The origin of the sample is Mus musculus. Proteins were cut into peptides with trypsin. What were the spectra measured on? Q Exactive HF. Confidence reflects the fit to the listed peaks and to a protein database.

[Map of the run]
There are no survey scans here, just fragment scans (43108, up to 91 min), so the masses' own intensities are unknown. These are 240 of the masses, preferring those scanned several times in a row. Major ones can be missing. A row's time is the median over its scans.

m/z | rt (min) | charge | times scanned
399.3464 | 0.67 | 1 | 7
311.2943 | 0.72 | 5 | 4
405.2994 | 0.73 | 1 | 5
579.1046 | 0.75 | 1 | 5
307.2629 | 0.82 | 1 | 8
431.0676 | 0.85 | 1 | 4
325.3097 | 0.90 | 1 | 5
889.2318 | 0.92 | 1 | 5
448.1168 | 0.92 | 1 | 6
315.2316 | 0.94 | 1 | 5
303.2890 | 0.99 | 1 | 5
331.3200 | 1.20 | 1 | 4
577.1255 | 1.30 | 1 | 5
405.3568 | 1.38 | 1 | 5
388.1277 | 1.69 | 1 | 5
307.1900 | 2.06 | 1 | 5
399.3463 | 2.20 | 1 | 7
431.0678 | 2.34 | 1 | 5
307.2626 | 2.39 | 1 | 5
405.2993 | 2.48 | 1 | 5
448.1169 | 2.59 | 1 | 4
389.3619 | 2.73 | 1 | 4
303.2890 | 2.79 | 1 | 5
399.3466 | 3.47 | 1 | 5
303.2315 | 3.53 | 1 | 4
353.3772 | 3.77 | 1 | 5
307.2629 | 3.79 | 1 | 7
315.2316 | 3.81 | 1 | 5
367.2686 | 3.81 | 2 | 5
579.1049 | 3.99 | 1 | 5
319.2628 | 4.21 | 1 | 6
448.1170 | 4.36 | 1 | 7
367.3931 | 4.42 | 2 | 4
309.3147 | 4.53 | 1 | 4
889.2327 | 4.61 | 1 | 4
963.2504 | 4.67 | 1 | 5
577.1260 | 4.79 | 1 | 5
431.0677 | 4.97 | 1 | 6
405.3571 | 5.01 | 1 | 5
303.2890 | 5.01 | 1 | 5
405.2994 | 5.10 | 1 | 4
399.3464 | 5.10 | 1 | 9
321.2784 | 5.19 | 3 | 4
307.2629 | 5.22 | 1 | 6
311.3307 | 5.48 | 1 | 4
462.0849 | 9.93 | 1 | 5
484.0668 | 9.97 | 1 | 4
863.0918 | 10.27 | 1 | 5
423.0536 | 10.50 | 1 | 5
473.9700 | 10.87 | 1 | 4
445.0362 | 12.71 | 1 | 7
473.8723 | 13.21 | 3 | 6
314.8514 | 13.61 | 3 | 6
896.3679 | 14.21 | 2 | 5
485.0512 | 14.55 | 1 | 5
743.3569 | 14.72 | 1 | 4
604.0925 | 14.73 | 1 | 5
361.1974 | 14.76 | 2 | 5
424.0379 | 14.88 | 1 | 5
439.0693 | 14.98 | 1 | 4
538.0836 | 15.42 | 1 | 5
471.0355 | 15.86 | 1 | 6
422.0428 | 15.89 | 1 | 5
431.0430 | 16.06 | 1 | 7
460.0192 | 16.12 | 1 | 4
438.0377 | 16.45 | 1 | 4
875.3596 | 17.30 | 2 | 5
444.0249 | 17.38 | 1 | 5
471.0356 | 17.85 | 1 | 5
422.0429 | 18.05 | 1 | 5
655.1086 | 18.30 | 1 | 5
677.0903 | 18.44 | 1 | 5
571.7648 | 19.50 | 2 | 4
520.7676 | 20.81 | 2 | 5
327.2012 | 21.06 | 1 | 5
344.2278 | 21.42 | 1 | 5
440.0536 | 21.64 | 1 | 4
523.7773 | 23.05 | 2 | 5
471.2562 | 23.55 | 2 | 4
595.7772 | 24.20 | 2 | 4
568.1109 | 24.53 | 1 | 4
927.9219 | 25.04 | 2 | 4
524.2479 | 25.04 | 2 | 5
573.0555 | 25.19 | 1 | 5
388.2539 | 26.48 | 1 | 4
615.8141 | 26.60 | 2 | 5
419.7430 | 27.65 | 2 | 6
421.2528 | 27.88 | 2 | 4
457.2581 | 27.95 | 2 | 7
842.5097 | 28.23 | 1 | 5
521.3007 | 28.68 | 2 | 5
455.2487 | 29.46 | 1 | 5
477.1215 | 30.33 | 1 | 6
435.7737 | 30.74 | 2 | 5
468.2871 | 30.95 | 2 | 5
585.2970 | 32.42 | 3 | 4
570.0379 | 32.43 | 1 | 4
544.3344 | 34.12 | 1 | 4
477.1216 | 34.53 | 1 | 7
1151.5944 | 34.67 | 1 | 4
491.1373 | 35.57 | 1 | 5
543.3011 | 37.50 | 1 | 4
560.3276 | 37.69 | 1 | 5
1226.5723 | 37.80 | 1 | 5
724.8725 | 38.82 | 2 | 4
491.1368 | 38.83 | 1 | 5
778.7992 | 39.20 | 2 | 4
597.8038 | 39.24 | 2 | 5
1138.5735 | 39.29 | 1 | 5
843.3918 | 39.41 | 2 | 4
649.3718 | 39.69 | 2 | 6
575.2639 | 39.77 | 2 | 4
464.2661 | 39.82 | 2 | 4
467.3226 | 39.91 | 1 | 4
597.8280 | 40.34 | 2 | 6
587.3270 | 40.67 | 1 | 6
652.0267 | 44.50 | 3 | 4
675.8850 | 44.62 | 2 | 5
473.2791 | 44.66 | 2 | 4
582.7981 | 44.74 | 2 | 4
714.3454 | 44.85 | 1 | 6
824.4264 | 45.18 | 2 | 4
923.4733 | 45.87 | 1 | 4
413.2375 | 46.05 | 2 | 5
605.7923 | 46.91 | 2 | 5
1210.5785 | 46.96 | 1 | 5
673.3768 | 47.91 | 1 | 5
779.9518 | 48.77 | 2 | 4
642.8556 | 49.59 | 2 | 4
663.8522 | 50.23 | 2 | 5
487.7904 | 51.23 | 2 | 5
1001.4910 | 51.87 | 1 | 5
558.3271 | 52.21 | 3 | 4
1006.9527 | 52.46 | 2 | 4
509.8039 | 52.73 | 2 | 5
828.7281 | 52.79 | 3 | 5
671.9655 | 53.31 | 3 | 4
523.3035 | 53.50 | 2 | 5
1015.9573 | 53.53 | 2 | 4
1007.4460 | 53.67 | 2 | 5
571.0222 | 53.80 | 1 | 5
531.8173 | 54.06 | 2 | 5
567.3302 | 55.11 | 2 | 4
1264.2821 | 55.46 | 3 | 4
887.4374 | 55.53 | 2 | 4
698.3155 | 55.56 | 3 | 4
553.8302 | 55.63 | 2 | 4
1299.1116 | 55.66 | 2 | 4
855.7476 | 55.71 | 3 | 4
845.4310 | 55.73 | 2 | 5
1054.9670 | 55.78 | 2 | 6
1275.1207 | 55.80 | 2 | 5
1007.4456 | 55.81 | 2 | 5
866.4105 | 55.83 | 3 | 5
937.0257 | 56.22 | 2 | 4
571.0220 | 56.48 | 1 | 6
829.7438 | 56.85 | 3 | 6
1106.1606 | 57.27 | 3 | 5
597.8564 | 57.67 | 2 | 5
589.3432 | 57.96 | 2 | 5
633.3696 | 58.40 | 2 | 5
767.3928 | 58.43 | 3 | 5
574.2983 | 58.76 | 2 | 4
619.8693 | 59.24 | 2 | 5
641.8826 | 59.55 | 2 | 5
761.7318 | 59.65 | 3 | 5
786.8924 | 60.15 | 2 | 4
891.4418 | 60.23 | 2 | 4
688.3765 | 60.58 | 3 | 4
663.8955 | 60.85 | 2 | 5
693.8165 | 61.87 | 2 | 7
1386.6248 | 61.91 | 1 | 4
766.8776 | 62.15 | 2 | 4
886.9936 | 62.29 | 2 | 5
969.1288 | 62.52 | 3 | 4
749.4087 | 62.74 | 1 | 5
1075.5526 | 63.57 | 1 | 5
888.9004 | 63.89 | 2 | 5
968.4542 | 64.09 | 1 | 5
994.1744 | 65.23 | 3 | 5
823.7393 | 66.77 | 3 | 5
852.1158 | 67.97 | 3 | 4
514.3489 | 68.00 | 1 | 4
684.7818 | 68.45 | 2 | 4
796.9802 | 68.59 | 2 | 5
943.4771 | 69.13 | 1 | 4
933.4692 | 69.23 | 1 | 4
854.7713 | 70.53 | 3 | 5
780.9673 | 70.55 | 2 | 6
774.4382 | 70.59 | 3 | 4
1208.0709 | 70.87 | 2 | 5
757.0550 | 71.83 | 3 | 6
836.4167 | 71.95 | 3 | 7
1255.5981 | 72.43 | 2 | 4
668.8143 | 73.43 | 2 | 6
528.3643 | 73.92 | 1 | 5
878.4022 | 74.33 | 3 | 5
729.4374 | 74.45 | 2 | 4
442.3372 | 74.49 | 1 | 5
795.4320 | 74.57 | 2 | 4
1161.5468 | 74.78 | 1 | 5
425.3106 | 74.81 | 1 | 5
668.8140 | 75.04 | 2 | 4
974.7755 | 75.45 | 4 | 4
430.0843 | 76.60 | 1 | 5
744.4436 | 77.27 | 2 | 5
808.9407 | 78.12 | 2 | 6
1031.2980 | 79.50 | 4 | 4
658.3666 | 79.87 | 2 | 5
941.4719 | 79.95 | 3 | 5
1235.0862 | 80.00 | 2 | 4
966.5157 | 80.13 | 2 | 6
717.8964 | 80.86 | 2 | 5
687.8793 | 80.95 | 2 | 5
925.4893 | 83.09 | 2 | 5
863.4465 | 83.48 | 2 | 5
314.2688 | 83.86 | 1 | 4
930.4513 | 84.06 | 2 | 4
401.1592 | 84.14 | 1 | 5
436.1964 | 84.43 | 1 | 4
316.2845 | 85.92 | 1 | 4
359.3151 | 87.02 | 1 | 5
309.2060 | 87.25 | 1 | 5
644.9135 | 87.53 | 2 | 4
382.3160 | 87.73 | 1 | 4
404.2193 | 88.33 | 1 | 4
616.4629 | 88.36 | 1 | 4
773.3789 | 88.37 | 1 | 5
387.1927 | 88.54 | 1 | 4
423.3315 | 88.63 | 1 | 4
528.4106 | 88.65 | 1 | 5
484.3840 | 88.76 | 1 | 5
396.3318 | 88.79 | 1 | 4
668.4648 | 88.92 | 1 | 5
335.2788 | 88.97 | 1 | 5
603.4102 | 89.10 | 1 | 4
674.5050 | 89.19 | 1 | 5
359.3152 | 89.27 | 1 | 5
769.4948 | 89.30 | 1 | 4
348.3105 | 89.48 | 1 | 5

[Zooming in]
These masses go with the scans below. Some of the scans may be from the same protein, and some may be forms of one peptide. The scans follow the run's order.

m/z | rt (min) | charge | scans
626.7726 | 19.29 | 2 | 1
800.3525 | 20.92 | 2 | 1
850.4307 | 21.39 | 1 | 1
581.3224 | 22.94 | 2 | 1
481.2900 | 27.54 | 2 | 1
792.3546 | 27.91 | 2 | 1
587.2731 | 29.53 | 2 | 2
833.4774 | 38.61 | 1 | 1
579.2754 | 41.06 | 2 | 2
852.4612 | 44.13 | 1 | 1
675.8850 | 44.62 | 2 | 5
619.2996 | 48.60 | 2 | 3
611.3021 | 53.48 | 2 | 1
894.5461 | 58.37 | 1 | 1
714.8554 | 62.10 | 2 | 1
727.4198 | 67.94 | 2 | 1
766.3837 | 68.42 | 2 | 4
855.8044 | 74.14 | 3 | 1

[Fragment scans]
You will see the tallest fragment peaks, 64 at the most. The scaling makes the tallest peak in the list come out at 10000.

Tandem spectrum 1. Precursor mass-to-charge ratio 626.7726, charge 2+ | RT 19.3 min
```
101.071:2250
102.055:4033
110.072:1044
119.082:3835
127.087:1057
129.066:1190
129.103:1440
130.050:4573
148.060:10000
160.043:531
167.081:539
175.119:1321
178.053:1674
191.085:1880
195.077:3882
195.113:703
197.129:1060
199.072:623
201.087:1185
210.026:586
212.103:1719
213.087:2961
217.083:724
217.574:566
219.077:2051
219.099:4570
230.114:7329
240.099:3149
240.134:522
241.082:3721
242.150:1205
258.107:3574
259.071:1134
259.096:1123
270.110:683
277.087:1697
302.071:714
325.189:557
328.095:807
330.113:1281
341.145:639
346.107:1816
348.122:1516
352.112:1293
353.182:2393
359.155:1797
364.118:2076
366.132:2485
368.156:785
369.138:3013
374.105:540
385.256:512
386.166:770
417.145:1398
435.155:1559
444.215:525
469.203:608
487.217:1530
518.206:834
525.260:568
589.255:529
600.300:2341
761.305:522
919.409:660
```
Ions assigned:
148.060	y1 +E
219.099	y2 +A
366.132	y3 +M(+15.99)
230.114	b2 +TQ
359.155	b3 +E
487.217	b4 +Q
600.300	b5 +L
130.050	y1-H2O
201.087	y2-H2O
348.122	y3-H2O
518.206	y5-CH4SO
212.103	b2-H2O
213.087	b2-NH3
341.145	b3-H2O
469.203	b4-H2O
346.107	int SEM(+15.99)-H2O
364.118	int SEM(+15.99)
368.156	int QEQ-H2O
386.166	int QEQ
435.155	int ASEM(+15.99)
101.071	Imm-Q
102.055	Imm-E
Assignment: TQEQLASEM(+15.99)AE - almost certain, 99%
Source protein: Moesin (Msn, P26041)

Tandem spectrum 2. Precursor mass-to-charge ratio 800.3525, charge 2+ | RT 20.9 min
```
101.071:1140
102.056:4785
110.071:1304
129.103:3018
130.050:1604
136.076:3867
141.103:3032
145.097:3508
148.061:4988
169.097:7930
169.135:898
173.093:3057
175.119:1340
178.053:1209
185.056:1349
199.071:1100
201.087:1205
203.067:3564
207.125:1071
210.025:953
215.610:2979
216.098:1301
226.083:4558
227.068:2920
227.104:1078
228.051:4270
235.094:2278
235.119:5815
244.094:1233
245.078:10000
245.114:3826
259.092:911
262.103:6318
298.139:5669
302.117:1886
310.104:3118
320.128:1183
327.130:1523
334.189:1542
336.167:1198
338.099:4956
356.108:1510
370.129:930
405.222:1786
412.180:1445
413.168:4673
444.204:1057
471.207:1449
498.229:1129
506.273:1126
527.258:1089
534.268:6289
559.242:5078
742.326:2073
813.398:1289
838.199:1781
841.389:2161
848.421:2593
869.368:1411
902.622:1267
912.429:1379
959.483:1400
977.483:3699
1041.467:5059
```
Ions assigned:
148.061	y1 +E
262.103	y2 +N
559.242	y5 +PAE
498.229	y9++
173.093	b2 +TA
320.128	b3 +M(+15.99)
742.326	b7
841.389	b8 +V
912.429	b9 +A
1041.467	b10 +E
130.050	y1-H2O
244.094	y2-H2O
245.078	y2-NH3
302.117	b3-H2O
145.097	a2
813.398	a8
298.139	int AEP
334.189	int PHV
336.167	int TPH
534.268	int PHVAE
102.056	Imm-E
110.071	Imm-H
Assignment: TAM(+15.99)STPHVAEPAENE - almost certain, 99%
Source protein: Moesin (Msn, P26041)

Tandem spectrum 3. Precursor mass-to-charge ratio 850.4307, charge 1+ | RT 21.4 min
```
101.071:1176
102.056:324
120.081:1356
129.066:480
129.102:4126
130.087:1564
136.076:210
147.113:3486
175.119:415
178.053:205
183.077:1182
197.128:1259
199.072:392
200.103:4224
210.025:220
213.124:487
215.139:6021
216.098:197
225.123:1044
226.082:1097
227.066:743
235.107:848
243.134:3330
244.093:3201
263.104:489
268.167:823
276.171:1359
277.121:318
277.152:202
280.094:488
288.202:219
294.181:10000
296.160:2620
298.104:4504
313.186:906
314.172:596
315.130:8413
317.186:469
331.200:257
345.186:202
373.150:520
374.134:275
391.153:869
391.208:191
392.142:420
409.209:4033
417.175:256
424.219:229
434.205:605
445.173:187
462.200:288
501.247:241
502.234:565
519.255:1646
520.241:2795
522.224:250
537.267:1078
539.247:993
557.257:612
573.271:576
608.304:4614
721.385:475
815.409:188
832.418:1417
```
Ions assigned:
147.113	y1 +K
294.181	y2 +F
409.209	y3 +D
537.267	y4 +Q
608.304	y5 +A
721.385	y6 +I
243.134	b2 +EI
314.172	b3 +A
557.257	b5 +QD
129.102	y1-H2O
276.171	y2-H2O
519.255	y4-H2O
520.241	y4-NH3
424.219	b4-H2O
539.247	b5-H2O
102.056	a1
215.139	a2
832.418	precursor-H2O
200.103	int AQ
216.098	int QD-CO
235.107	int DF-CO
244.093	int QD
263.104	int DF
313.186	int IAQ
315.130	int AQD
462.200	int AQDF
101.071	Imm-Q
120.081	Imm-F
Assignment: EIAQDFK - almost certain, 99%
Source protein: Histone H3.3 (H3-3a, P84244) (or a close relative)

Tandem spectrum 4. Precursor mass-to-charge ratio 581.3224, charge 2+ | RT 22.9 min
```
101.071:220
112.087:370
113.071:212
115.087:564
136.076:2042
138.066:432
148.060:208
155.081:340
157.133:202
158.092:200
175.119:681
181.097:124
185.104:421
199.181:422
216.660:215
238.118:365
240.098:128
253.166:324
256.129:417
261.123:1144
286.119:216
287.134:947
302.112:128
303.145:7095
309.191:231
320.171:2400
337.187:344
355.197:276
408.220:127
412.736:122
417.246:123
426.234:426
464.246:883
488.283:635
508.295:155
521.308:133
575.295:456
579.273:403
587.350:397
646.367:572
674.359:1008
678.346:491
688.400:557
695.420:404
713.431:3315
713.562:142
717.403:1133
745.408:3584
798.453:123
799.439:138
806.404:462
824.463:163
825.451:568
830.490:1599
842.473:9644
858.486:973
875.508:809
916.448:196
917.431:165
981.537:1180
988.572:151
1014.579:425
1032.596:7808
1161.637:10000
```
Ions assigned:
148.060	y1 +E
417.246	y3 +LR
488.283	y4 +A
587.350	y5 +V
688.400	y6 +T
842.473	y8 +PG
320.171	b2 +YR
575.295	b5 +PGT
674.359	b6 +V
745.408	b7 +A
858.486	b8 +L
1014.579	b9 +R
287.134	y2-NH3
824.463	y8-H2O
825.451	y8-NH3
412.736	y8-H2O++
981.537	y9-NH3
303.145	b2-NH3
646.367	a6
717.403	a7
830.490	a8
1161.637	precursor
155.081	int PG
238.118	int PGT-H2O
256.129	int PGT
355.197	int PGTV
426.234	int PGTVA
112.087	Imm-R-NH3
136.076	Imm-Y
Assignment: YRPGTVALRE - almost certain, 99%
Source protein: Histone H3.3 (H3-3a, P84244) (or a close relative)

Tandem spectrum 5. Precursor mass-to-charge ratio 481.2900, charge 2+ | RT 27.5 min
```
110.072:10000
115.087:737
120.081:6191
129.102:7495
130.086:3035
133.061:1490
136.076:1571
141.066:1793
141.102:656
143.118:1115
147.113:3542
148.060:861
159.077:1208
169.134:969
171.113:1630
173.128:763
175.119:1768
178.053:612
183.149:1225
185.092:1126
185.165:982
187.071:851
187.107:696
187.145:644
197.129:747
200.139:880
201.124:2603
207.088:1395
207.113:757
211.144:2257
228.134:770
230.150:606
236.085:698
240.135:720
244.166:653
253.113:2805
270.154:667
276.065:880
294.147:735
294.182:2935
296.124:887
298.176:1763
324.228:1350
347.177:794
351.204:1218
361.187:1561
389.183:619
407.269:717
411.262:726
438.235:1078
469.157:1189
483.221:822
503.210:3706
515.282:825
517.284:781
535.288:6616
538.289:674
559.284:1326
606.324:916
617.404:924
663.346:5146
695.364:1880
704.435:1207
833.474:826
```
Ions assigned:
147.113	y1 +K
294.182	y2 +F
407.269	y3 +L
617.404	y5 +PL
704.435	y6 +S
833.474	y7 +E
129.102	y1-H2O
130.086	y1-NH3
240.135	b2-H2O
538.289	b5-NH3
230.150	a2
120.081	Imm-F
Assignment: KESPLLFK - almost certain, 99%
Source protein: Moesin (Msn, P26041)

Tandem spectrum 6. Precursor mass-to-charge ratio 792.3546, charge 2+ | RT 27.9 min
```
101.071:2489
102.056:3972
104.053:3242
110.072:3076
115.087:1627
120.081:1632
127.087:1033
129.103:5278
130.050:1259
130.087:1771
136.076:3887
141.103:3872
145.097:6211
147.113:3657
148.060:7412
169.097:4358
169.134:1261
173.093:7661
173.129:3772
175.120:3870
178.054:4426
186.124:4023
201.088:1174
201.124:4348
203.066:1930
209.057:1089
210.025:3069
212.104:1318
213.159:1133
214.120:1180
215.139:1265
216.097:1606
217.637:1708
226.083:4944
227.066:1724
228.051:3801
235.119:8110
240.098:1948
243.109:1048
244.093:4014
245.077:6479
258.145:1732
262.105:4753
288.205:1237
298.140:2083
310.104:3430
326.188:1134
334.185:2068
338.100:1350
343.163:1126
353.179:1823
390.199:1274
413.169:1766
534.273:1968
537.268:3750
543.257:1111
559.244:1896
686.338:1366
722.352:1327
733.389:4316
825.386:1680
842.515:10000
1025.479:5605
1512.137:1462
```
Relative to scan 2, the neutral mass is about 16.00 Da lighter. Recurring here: that scan's b2, y1, y2 and y5. Shifted by that mass: that scan's b8 to 825.386, b10 to 1025.479.
Ions assigned:
148.060	y1 +E
262.105	y2 +N
559.244	y5 +PAE
173.093	b2 +TA
825.386	b8
1025.479	b10 +AE
130.050	y1-H2O
244.093	y2-H2O
245.077	y2-NH3
145.097	a2
298.140	int AEP
534.273	int PHVAE
102.056	Imm-E
104.053	Imm-M
110.072	Imm-H
Assignment: TAMSTPHVAEPAENE - more likely than not, 80% or anything else - less likely, 20%
Source protein: Moesin (Msn, P26041), if the peptide is right

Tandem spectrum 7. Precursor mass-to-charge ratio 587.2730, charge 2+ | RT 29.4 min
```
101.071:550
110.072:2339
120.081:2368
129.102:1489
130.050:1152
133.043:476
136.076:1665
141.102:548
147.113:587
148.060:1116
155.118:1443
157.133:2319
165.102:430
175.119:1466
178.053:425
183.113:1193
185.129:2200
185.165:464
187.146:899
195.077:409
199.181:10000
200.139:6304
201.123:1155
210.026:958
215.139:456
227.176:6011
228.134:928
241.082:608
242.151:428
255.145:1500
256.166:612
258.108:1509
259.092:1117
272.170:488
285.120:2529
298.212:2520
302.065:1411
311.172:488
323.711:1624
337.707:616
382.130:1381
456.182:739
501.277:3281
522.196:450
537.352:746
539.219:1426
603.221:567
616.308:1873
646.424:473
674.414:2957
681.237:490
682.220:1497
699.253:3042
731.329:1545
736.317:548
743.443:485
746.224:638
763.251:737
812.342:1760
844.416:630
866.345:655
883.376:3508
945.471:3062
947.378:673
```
Ions assigned:
148.060	y1 +E
285.120	y2 +H
456.182	y4 +GN
603.221	y5 +M(+15.99)
763.251	y6 +C(+57.02)
382.130	y6++
947.378	y8 +AL
227.176	b2 +IL
298.212	b3 +A
130.050	y1-H2O
539.219	y5-CH4SO
699.253	y6-CH4SO
746.224	y6-NH3
812.342	y7-CH4SO
883.376	y8-CH4SO
199.181	a2
110.072	Imm-H
133.043	Imm-C(cam)
Assignment: ILALC(+57.02)M(+15.99)GNHE - almost certain, 99%
Source protein: Moesin (Msn, P26041) (or a close relative)

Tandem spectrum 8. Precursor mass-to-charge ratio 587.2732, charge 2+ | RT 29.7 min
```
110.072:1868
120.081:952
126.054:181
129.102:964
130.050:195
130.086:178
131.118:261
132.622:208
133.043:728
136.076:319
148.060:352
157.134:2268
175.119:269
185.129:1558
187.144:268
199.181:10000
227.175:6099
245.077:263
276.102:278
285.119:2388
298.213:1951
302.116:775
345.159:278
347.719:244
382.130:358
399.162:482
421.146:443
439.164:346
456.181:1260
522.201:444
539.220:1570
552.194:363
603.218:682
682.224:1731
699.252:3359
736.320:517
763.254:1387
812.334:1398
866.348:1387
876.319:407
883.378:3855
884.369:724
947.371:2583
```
The same precursor as scan 7 and at about the same time. The peaks in common include that scan's b3, y1, y2, y4, y5, y6, y6++ and y8.
Ions assigned:
148.060	y1 +E
285.119	y2 +H
399.162	y3 +N
456.181	y4 +G
603.218	y5 +M(+15.99)
302.116	y5++
763.254	y6 +C(+57.02)
382.130	y6++
876.319	y7 +L
947.371	y8 +A
227.175	b2 +IL
298.213	b3 +A
130.050	y1-H2O
439.164	y4-NH3
539.220	y5-CH4SO
699.252	y6-CH4SO
812.334	y7-CH4SO
883.378	y8-CH4SO
199.181	a2
157.134	int LA-CO
185.129	int LA
345.159	int ALC(+57.02)
110.072	Imm-H
133.043	Imm-C(cam)
Assignment: ILALC(+57.02)M(+15.99)GNHE - almost certain, 99%
Source protein: Moesin (Msn, P26041) (or a close relative)

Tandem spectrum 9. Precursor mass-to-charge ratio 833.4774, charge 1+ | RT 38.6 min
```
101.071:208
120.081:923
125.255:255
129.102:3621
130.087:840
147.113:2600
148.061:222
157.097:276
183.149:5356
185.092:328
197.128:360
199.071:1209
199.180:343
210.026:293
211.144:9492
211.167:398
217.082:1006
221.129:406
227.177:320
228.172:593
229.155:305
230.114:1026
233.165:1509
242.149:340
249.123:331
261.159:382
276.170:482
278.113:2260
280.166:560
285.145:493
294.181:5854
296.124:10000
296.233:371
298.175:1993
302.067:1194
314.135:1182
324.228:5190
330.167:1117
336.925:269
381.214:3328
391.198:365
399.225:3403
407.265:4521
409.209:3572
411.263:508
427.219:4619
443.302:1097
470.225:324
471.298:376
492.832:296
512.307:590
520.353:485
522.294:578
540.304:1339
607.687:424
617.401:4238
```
Compared with scan 5, the neutral mass is about 128.10 Da lighter. Recurring here: scan 5's y1, y2, y3 and y5.
Ions assigned:
147.113	y1 +K
294.181	y2 +F
407.265	y3 +L
520.353	y4 +L
617.401	y5 +P
217.082	b2 +ES
314.135	b3 +P
427.219	b4 +L
540.304	b5 +L
129.102	y1-H2O
276.170	y2-H2O
409.209	b4-H2O
522.294	b5-H2O
399.225	a4
512.307	a5
280.166	int SPL-H2O
298.175	int SPL
324.228	int PLL
411.263	int SPLL
471.298	int PLLF
120.081	Imm-F
Assignment: ESPLLFK - almost certain, 99%
Source protein: Moesin (Msn, P26041)

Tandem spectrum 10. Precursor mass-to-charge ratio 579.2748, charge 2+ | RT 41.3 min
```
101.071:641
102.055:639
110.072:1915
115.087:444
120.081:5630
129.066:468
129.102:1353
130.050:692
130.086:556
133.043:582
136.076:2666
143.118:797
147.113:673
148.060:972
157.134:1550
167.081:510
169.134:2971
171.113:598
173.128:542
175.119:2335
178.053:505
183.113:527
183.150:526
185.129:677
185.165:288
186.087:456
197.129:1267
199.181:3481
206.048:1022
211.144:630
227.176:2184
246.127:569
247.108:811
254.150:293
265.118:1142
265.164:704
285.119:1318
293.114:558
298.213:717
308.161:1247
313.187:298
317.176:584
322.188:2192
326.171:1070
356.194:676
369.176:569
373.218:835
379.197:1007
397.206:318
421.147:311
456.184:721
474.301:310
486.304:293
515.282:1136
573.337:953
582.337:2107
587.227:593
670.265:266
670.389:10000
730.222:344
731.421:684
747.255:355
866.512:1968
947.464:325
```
Compared with scan 7, the neutral mass is about 16.00 Da lighter. Recurring here: that scan's b2, b3, y1, y2 and y4. Moved by the same mass: that scan's y5 to 587.227, y6 to 747.255.
Ions assigned:
148.060	y1 +E
285.119	y2 +H
456.184	y4 +GN
587.227	y5 +M
747.255	y6 +C(+57.02)
227.176	b2 +IL
298.213	b3 +A
130.050	y1-H2O
730.222	y6-NH3
199.181	a2
102.055	Imm-E
110.072	Imm-H
133.043	Imm-C(cam)
Assignment: ILALC(+57.02)MGNHE - highly likely, 95%
Source protein: Moesin (Msn, P26041) (or a close relative)

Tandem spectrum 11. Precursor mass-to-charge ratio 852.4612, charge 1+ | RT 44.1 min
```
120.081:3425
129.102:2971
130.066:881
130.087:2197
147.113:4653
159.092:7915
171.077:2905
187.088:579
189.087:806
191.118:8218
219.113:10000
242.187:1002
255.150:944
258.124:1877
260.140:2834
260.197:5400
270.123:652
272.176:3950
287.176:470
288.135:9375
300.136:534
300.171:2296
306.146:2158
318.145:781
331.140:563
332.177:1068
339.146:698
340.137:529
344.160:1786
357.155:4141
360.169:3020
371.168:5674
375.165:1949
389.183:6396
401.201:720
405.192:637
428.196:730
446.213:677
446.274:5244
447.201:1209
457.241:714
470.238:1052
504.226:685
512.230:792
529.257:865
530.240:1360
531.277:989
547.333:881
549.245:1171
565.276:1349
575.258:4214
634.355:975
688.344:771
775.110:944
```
Ions assigned:
147.113	y1 +K
260.197	y2 +L
446.274	y3 +W
547.333	y4 +T
634.355	y5 +S
219.113	b2 +AF
306.146	b3 +S
129.102	y1-H2O
242.187	y2-H2O
389.183	b4-H2O
575.258	b5-H2O
688.344	b6-H2O
191.118	a2
171.077	int ST-H2O
189.087	int ST
260.140	int TW-CO
270.123	int TW-H2O
272.176	int WL-CO
288.135	int TW
300.171	int WL
357.155	int STW-H2O
375.165	int STW
120.081	Imm-F
159.092	Imm-W
Assignment: AFSTWLK - almost certain, 99%
Source protein: Moesin (Msn, P26041)

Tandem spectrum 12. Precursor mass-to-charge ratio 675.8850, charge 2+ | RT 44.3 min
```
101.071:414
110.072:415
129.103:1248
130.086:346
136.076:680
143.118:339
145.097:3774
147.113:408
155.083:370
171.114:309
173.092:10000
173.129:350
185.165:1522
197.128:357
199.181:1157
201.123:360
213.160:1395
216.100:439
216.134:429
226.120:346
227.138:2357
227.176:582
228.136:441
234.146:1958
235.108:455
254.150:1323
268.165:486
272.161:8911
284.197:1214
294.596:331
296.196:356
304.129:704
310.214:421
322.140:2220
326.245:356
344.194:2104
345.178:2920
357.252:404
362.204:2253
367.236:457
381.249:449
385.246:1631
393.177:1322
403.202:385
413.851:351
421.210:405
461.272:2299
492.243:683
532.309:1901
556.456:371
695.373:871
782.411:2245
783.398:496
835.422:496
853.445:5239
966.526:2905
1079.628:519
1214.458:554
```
Ions assigned:
147.113	y1 +K
234.146	y2 +S
362.204	y3 +Q
461.272	y4 +V
532.309	y5 +A
695.373	y6 +Y
782.411	y7 +S
853.445	y8 +A
966.526	y9 +L
173.092	b2 +TA
272.161	b3 +V
385.246	b4 +L
129.103	y1-H2O
130.086	y1-NH3
216.134	y2-H2O
344.194	y3-H2O
345.178	y3-NH3
835.422	y8-H2O
155.083	b2-H2O
254.150	b3-H2O
367.236	b4-H2O
145.097	a2
357.252	a4
143.118	int AV-CO
171.114	int AV
185.165	int VL-CO
199.181	int LL-CO
213.160	int VL
216.100	int QS
227.176	int LL
228.136	int VQ
235.108	int YA
284.197	int AVL
304.129	int ASY-H2O
322.140	int ASY
326.245	int VLL
393.177	int ASYA
421.210	int SYAV
101.071	Imm-Q
136.076	Imm-Y
Assignment: TAVLLASYAVQSK - almost certain, 99%
Source protein: Moesin (Msn, P26041)

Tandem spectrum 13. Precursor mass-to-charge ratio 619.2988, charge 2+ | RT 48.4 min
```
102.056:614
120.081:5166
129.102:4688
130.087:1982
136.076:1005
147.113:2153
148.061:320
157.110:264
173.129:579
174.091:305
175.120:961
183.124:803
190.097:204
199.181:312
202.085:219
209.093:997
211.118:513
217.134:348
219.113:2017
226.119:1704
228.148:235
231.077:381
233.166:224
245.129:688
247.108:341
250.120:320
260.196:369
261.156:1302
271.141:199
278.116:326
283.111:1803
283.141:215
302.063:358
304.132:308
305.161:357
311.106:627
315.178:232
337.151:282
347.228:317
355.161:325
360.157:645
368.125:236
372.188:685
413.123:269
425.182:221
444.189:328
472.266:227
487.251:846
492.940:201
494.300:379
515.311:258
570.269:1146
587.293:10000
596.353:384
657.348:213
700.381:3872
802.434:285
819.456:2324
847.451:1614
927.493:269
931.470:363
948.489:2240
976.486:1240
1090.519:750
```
Ions assigned:
147.113	y1 +K
260.196	y2 +I
347.228	y3 +S
494.300	y4 +F
927.493	y8
311.106	b2 +M(+15.99)Y
368.125	b3 +G
129.102	y1-H2O
130.087	y1-NH3
247.108	b2-CH4SO
283.111	a2
271.141	int GVN
425.182	int NYF
120.081	Imm-F
136.076	Imm-Y
Assignment: M(+15.99)YGVNYFSIK - highly likely, 90%
Source protein: Moesin (Msn, P26041)

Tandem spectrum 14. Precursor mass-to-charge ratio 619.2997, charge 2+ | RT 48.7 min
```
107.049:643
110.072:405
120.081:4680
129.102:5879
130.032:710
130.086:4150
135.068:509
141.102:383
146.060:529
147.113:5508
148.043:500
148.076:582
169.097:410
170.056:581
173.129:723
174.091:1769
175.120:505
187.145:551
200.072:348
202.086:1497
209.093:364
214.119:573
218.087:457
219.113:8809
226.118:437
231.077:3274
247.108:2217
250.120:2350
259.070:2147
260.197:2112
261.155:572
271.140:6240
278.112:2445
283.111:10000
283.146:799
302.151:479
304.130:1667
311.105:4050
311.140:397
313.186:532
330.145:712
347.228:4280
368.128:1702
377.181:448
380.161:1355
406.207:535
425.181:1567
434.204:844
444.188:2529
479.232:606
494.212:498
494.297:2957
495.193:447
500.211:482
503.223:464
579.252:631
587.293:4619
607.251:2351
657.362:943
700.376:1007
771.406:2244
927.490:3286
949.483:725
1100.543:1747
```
Same precursor as scan 13 and at about the same time. Recurring here: that scan's b2, b3, y1, y2, y3, y4 and y8.
Ions assigned:
147.113	y1 +K
260.197	y2 +I
347.228	y3 +S
494.297	y4 +F
657.362	y5 +Y
771.406	y6 +N
927.490	y8 +GV
311.105	b2 +M(+15.99)Y
368.128	b3 +G
129.102	y1-H2O
130.086	y1-NH3
247.108	b2-CH4SO
304.130	b3-CH4SO
283.111	a2
271.140	int GVN
377.181	int VNY
425.181	int NYF
434.204	int YGVN
120.081	Imm-F
Assignment: M(+15.99)YGVNYFSIK - almost certain, 99%
Source protein: Moesin (Msn, P26041)

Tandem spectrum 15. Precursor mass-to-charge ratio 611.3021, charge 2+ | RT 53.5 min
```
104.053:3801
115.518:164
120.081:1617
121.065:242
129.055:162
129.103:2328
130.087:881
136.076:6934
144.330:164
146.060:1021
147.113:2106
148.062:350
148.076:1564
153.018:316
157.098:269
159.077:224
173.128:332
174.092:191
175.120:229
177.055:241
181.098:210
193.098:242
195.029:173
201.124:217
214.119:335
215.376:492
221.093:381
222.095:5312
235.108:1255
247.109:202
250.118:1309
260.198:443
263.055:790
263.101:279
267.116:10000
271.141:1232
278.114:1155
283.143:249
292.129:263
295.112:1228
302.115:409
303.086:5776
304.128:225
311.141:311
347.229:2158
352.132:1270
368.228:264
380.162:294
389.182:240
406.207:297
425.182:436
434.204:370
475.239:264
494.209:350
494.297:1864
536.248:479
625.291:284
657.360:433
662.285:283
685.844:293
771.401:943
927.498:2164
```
Relative to scan 13, this peptide measures about 15.99 Da lighter. The peaks in common include that scan's y1, y2, y3, y4 and y8. Shifted by that mass: scan 13's b2 to 295.112, b3 to 352.132.
Ions assigned:
147.113	y1 +K
260.198	y2 +I
347.229	y3 +S
494.297	y4 +F
657.360	y5 +Y
771.401	y6 +N
927.498	y8 +GV
295.112	b2 +MY
352.132	b3 +G
129.103	y1-H2O
130.087	y1-NH3
267.116	a2
157.098	int GV
173.128	int SI-CO
193.098	int YG-CO
201.124	int SI
214.119	int VN
221.093	int YG
235.108	int FS
250.118	int NY-CO
271.141	int GVN
278.114	int NY
283.143	int YF-CO
311.141	int YF
425.182	int NYF
434.204	int YGVN
104.053	Imm-M
120.081	Imm-F
136.076	Imm-Y
Assignment: MYGVNYFSIK - almost certain, 99%
Source protein: Moesin (Msn, P26041)

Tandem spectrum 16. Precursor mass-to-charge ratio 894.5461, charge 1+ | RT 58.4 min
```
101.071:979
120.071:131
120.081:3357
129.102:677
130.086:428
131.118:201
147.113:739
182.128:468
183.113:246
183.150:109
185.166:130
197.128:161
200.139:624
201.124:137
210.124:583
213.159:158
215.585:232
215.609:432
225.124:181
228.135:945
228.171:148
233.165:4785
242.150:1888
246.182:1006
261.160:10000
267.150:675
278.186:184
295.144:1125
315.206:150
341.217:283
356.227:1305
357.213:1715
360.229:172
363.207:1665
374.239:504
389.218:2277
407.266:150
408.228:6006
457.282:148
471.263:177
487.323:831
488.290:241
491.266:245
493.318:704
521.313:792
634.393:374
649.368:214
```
Ions assigned:
147.113	y1 +K
246.182	y2 +V
374.239	y3 +Q
487.323	y4 +L
634.393	y5 +F
261.160	b2 +LF
408.228	b3 +F
521.313	b4 +L
649.368	b5 +Q
129.102	y1-H2O
228.171	y2-H2O
356.227	y3-H2O
233.165	a2
493.318	a4
200.139	int QV-CO
228.135	int QV
242.150	int LQ
267.150	int FF-CO
295.144	int FF
341.217	int LQV
389.218	int FLQ
488.290	int FLQV
101.071	Imm-Q
120.081	Imm-F
Assignment: LFFLQVK - almost certain, 99%
Source protein: Moesin (Msn, P26041) (or a close relative)

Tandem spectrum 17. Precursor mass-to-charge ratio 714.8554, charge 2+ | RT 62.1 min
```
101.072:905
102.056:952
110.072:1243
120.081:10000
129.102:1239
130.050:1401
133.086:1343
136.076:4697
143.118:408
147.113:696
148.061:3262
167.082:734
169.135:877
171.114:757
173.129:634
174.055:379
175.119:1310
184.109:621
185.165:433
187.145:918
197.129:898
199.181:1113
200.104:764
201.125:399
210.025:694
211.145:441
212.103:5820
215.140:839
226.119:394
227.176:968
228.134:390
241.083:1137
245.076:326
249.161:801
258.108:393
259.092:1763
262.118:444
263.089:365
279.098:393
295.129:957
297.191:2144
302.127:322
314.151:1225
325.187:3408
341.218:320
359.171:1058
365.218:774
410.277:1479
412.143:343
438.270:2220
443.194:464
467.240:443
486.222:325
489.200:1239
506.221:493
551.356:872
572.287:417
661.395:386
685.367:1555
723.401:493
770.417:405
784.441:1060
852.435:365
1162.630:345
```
Ions assigned:
148.061	y1 +E
295.129	y2 +F
506.221	y4 +PN
212.103	b3 +PGG
325.187	b4 +L
438.270	b5 +L
551.356	b6 +L
723.401	b8 +GD
130.050	y1-H2O
489.200	y4-NH3
184.109	a3
297.191	a4
410.277	a5
143.118	int GL-CO
171.114	int GL
199.181	int LL-CO
227.176	int LL
228.134	int GGL
245.076	int DE
262.118	int NF
341.218	int GGLL
359.171	int PNF
102.056	Imm-E
120.081	Imm-F
Assignment: PGGLLLGDEAPNFE - almost certain, 99%
Source protein: Peroxiredoxin-6 (Prdx6, O08709)

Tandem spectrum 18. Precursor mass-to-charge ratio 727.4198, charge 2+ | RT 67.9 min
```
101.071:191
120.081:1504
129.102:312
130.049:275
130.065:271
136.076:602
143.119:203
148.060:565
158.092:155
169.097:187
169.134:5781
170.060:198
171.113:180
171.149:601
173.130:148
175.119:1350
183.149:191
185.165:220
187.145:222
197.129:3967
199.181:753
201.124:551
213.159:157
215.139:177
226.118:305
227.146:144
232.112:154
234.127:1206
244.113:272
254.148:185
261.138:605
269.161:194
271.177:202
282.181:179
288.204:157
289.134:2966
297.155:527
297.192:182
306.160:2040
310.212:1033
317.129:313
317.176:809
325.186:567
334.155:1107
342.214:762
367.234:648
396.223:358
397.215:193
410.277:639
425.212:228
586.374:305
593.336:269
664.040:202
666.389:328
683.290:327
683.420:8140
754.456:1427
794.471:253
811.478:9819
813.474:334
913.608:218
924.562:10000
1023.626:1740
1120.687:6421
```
Ions assigned:
175.119	y1 +R
288.204	y2 +L
683.420	y7
342.214	y7++
754.456	y8 +A
811.478	y9 +G
924.562	y10 +L
1023.626	y11 +V
1120.687	y12 +P
334.155	b2 +WF
158.092	y1-NH3
271.177	y2-NH3
666.389	y7-NH3
306.160	a2
143.119	int LG-CO
169.097	int AP
169.134	int PV-CO
171.113	int LG
185.165	int VL-CO
197.129	int PV
213.159	int VL
226.118	int GAP
297.155	int GAPA
310.212	int PVL
367.234	int PVLG
396.223	int PAGAV
120.081	Imm-F
Assignment: WFPVLGAPAGAVLR - almost certain, 99%
Source protein: RAS protein activator like-3 (Rasal3, Q8C2K5)

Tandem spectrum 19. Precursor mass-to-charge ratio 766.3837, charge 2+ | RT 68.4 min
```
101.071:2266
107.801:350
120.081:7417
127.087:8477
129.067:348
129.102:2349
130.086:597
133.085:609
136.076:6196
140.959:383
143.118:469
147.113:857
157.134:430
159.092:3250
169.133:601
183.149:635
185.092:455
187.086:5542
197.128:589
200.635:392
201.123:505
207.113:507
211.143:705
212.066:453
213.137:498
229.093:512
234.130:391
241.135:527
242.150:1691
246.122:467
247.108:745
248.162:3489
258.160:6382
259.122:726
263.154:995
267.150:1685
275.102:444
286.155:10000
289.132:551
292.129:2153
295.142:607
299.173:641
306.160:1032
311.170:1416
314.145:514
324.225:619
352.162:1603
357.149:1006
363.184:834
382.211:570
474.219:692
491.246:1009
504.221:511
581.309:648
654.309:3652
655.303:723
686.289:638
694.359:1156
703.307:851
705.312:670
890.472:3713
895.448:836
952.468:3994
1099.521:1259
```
Ions assigned:
147.113	y1 +K
248.162	y2 +T
363.184	y3 +D
491.246	y4 +Q
654.309	y5 +Y
895.448	y7 +LQ
952.468	y8 +G
286.155	b2 +VW
129.102	y1-H2O
130.086	y1-NH3
474.219	y4-NH3
258.160	a2
242.150	int LQ
267.150	int FF-CO
292.129	int QY
295.142	int FF
299.173	int GLQ
352.162	int FFG
101.071	Imm-Q
120.081	Imm-F
136.076	Imm-Y
159.092	Imm-W
Assignment: VWFFGLQYQDTK - almost certain, 99%
Source protein: Moesin (Msn, P26041)

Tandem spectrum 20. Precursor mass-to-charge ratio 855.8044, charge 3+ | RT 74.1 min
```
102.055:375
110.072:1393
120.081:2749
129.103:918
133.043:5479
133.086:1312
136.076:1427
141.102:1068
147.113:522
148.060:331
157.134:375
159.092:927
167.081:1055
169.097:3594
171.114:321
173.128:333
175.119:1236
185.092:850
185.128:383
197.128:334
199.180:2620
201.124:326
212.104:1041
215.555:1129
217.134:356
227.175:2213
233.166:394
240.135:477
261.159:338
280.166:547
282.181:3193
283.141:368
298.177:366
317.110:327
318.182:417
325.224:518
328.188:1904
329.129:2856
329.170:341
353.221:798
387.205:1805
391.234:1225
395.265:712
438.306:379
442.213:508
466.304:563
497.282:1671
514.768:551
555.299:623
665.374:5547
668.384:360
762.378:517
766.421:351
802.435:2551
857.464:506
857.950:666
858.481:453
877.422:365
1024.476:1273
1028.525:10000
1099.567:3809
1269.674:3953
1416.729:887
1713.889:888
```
Ions assigned:
175.119	y1 +R
497.282	y5
665.374	y7 +PA
802.435	y8 +H
1028.525	y10 +PE
514.768	y10++
1099.567	y11 +A
1269.674	y13 +GL
1416.729	y14 +F
1713.889	y17 +PSL
857.464	y17++
227.175	b2 +LL
387.205	b3 +C(+57.02)
555.299	b5 +PA
668.384	b6 +I
199.180	a2
141.102	int PA-CO
157.134	int AI-CO
167.081	int PS-H2O
169.097	int PA
171.114	int GL
173.128	int SL-CO
185.092	int PS
185.128	int AI
201.124	int SL
233.166	int LF-CO
261.159	int LF
280.166	int PSL-H2O
282.181	int PAI
298.177	int PSL
318.182	int LFG
329.129	int C(+57.02)PA
395.265	int PAIL
442.213	int LC(+57.02)PA
466.304	int PAILA
102.055	Imm-E
110.072	Imm-H
120.081	Imm-F
133.043	Imm-C(cam)
Assignment: LLC(+57.02)PAILAPSLFGLAPEHPAPGPAR - almost certain, 99%
Source protein: RAS protein activator like-3 (Rasal3, Q8C2K5)

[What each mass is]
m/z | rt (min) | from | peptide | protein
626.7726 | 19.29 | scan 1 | TQEQLASEM(+15.99)AE | Msn
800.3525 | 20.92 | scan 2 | TAM(+15.99)STPHVAEPAENE | Msn
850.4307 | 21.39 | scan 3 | EIAQDFK | H3-3a (or a close relative)
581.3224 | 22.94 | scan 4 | YRPGTVALRE | H3-3a (or a close relative)
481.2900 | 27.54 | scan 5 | KESPLLFK | Msn
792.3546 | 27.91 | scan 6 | TAMSTPHVAEPAENE (uncertain) | Msn, if the peptide is right
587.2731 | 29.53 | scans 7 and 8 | ILALC(+57.02)M(+15.99)GNHE | Msn (or a close relative)
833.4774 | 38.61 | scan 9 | ESPLLFK | Msn
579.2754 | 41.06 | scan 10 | ILALC(+57.02)MGNHE | Msn (or a close relative)
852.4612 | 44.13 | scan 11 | AFSTWLK | Msn
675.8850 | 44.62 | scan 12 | TAVLLASYAVQSK | Msn
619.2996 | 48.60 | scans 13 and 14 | M(+15.99)YGVNYFSIK | Msn
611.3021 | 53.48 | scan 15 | MYGVNYFSIK | Msn
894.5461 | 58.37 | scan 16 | LFFLQVK | Msn (or a close relative)
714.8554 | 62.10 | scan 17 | PGGLLLGDEAPNFE | Prdx6
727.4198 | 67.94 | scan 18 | WFPVLGAPAGAVLR | Rasal3
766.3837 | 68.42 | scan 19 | VWFFGLQYQDTK | Msn
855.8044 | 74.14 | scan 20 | LLC(+57.02)PAILAPSLFGLAPEHPAPGPAR | Rasal3

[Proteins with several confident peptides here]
- Scans 1, 2, 5, 7, 8, 9, 10, 11, 12, 13, 14, 15, 16 and 19: 10 peptides of Moesin (Msn, P26041). These scans cover residues 42-60, 72-79, 101-107, 121-133, 200-209, 280-289, 413-423 and 465-479 of its 577 residues. 2 of the peptides could also come from a close relative. Scan 6 may belong here too.
- Scans 3 and 4: 2 peptides of Histone H3.3 (H3-3a, P84244). These scans cover residues 42-51 and 74-80 of its 136 residues. Each could also come from a close relative.
- Scans 18 and 20: 2 peptides of RAS protein activator like-3 (Rasal3, Q8C2K5). These scans cover residues 429-442 and 638-662 of its 1041 residues.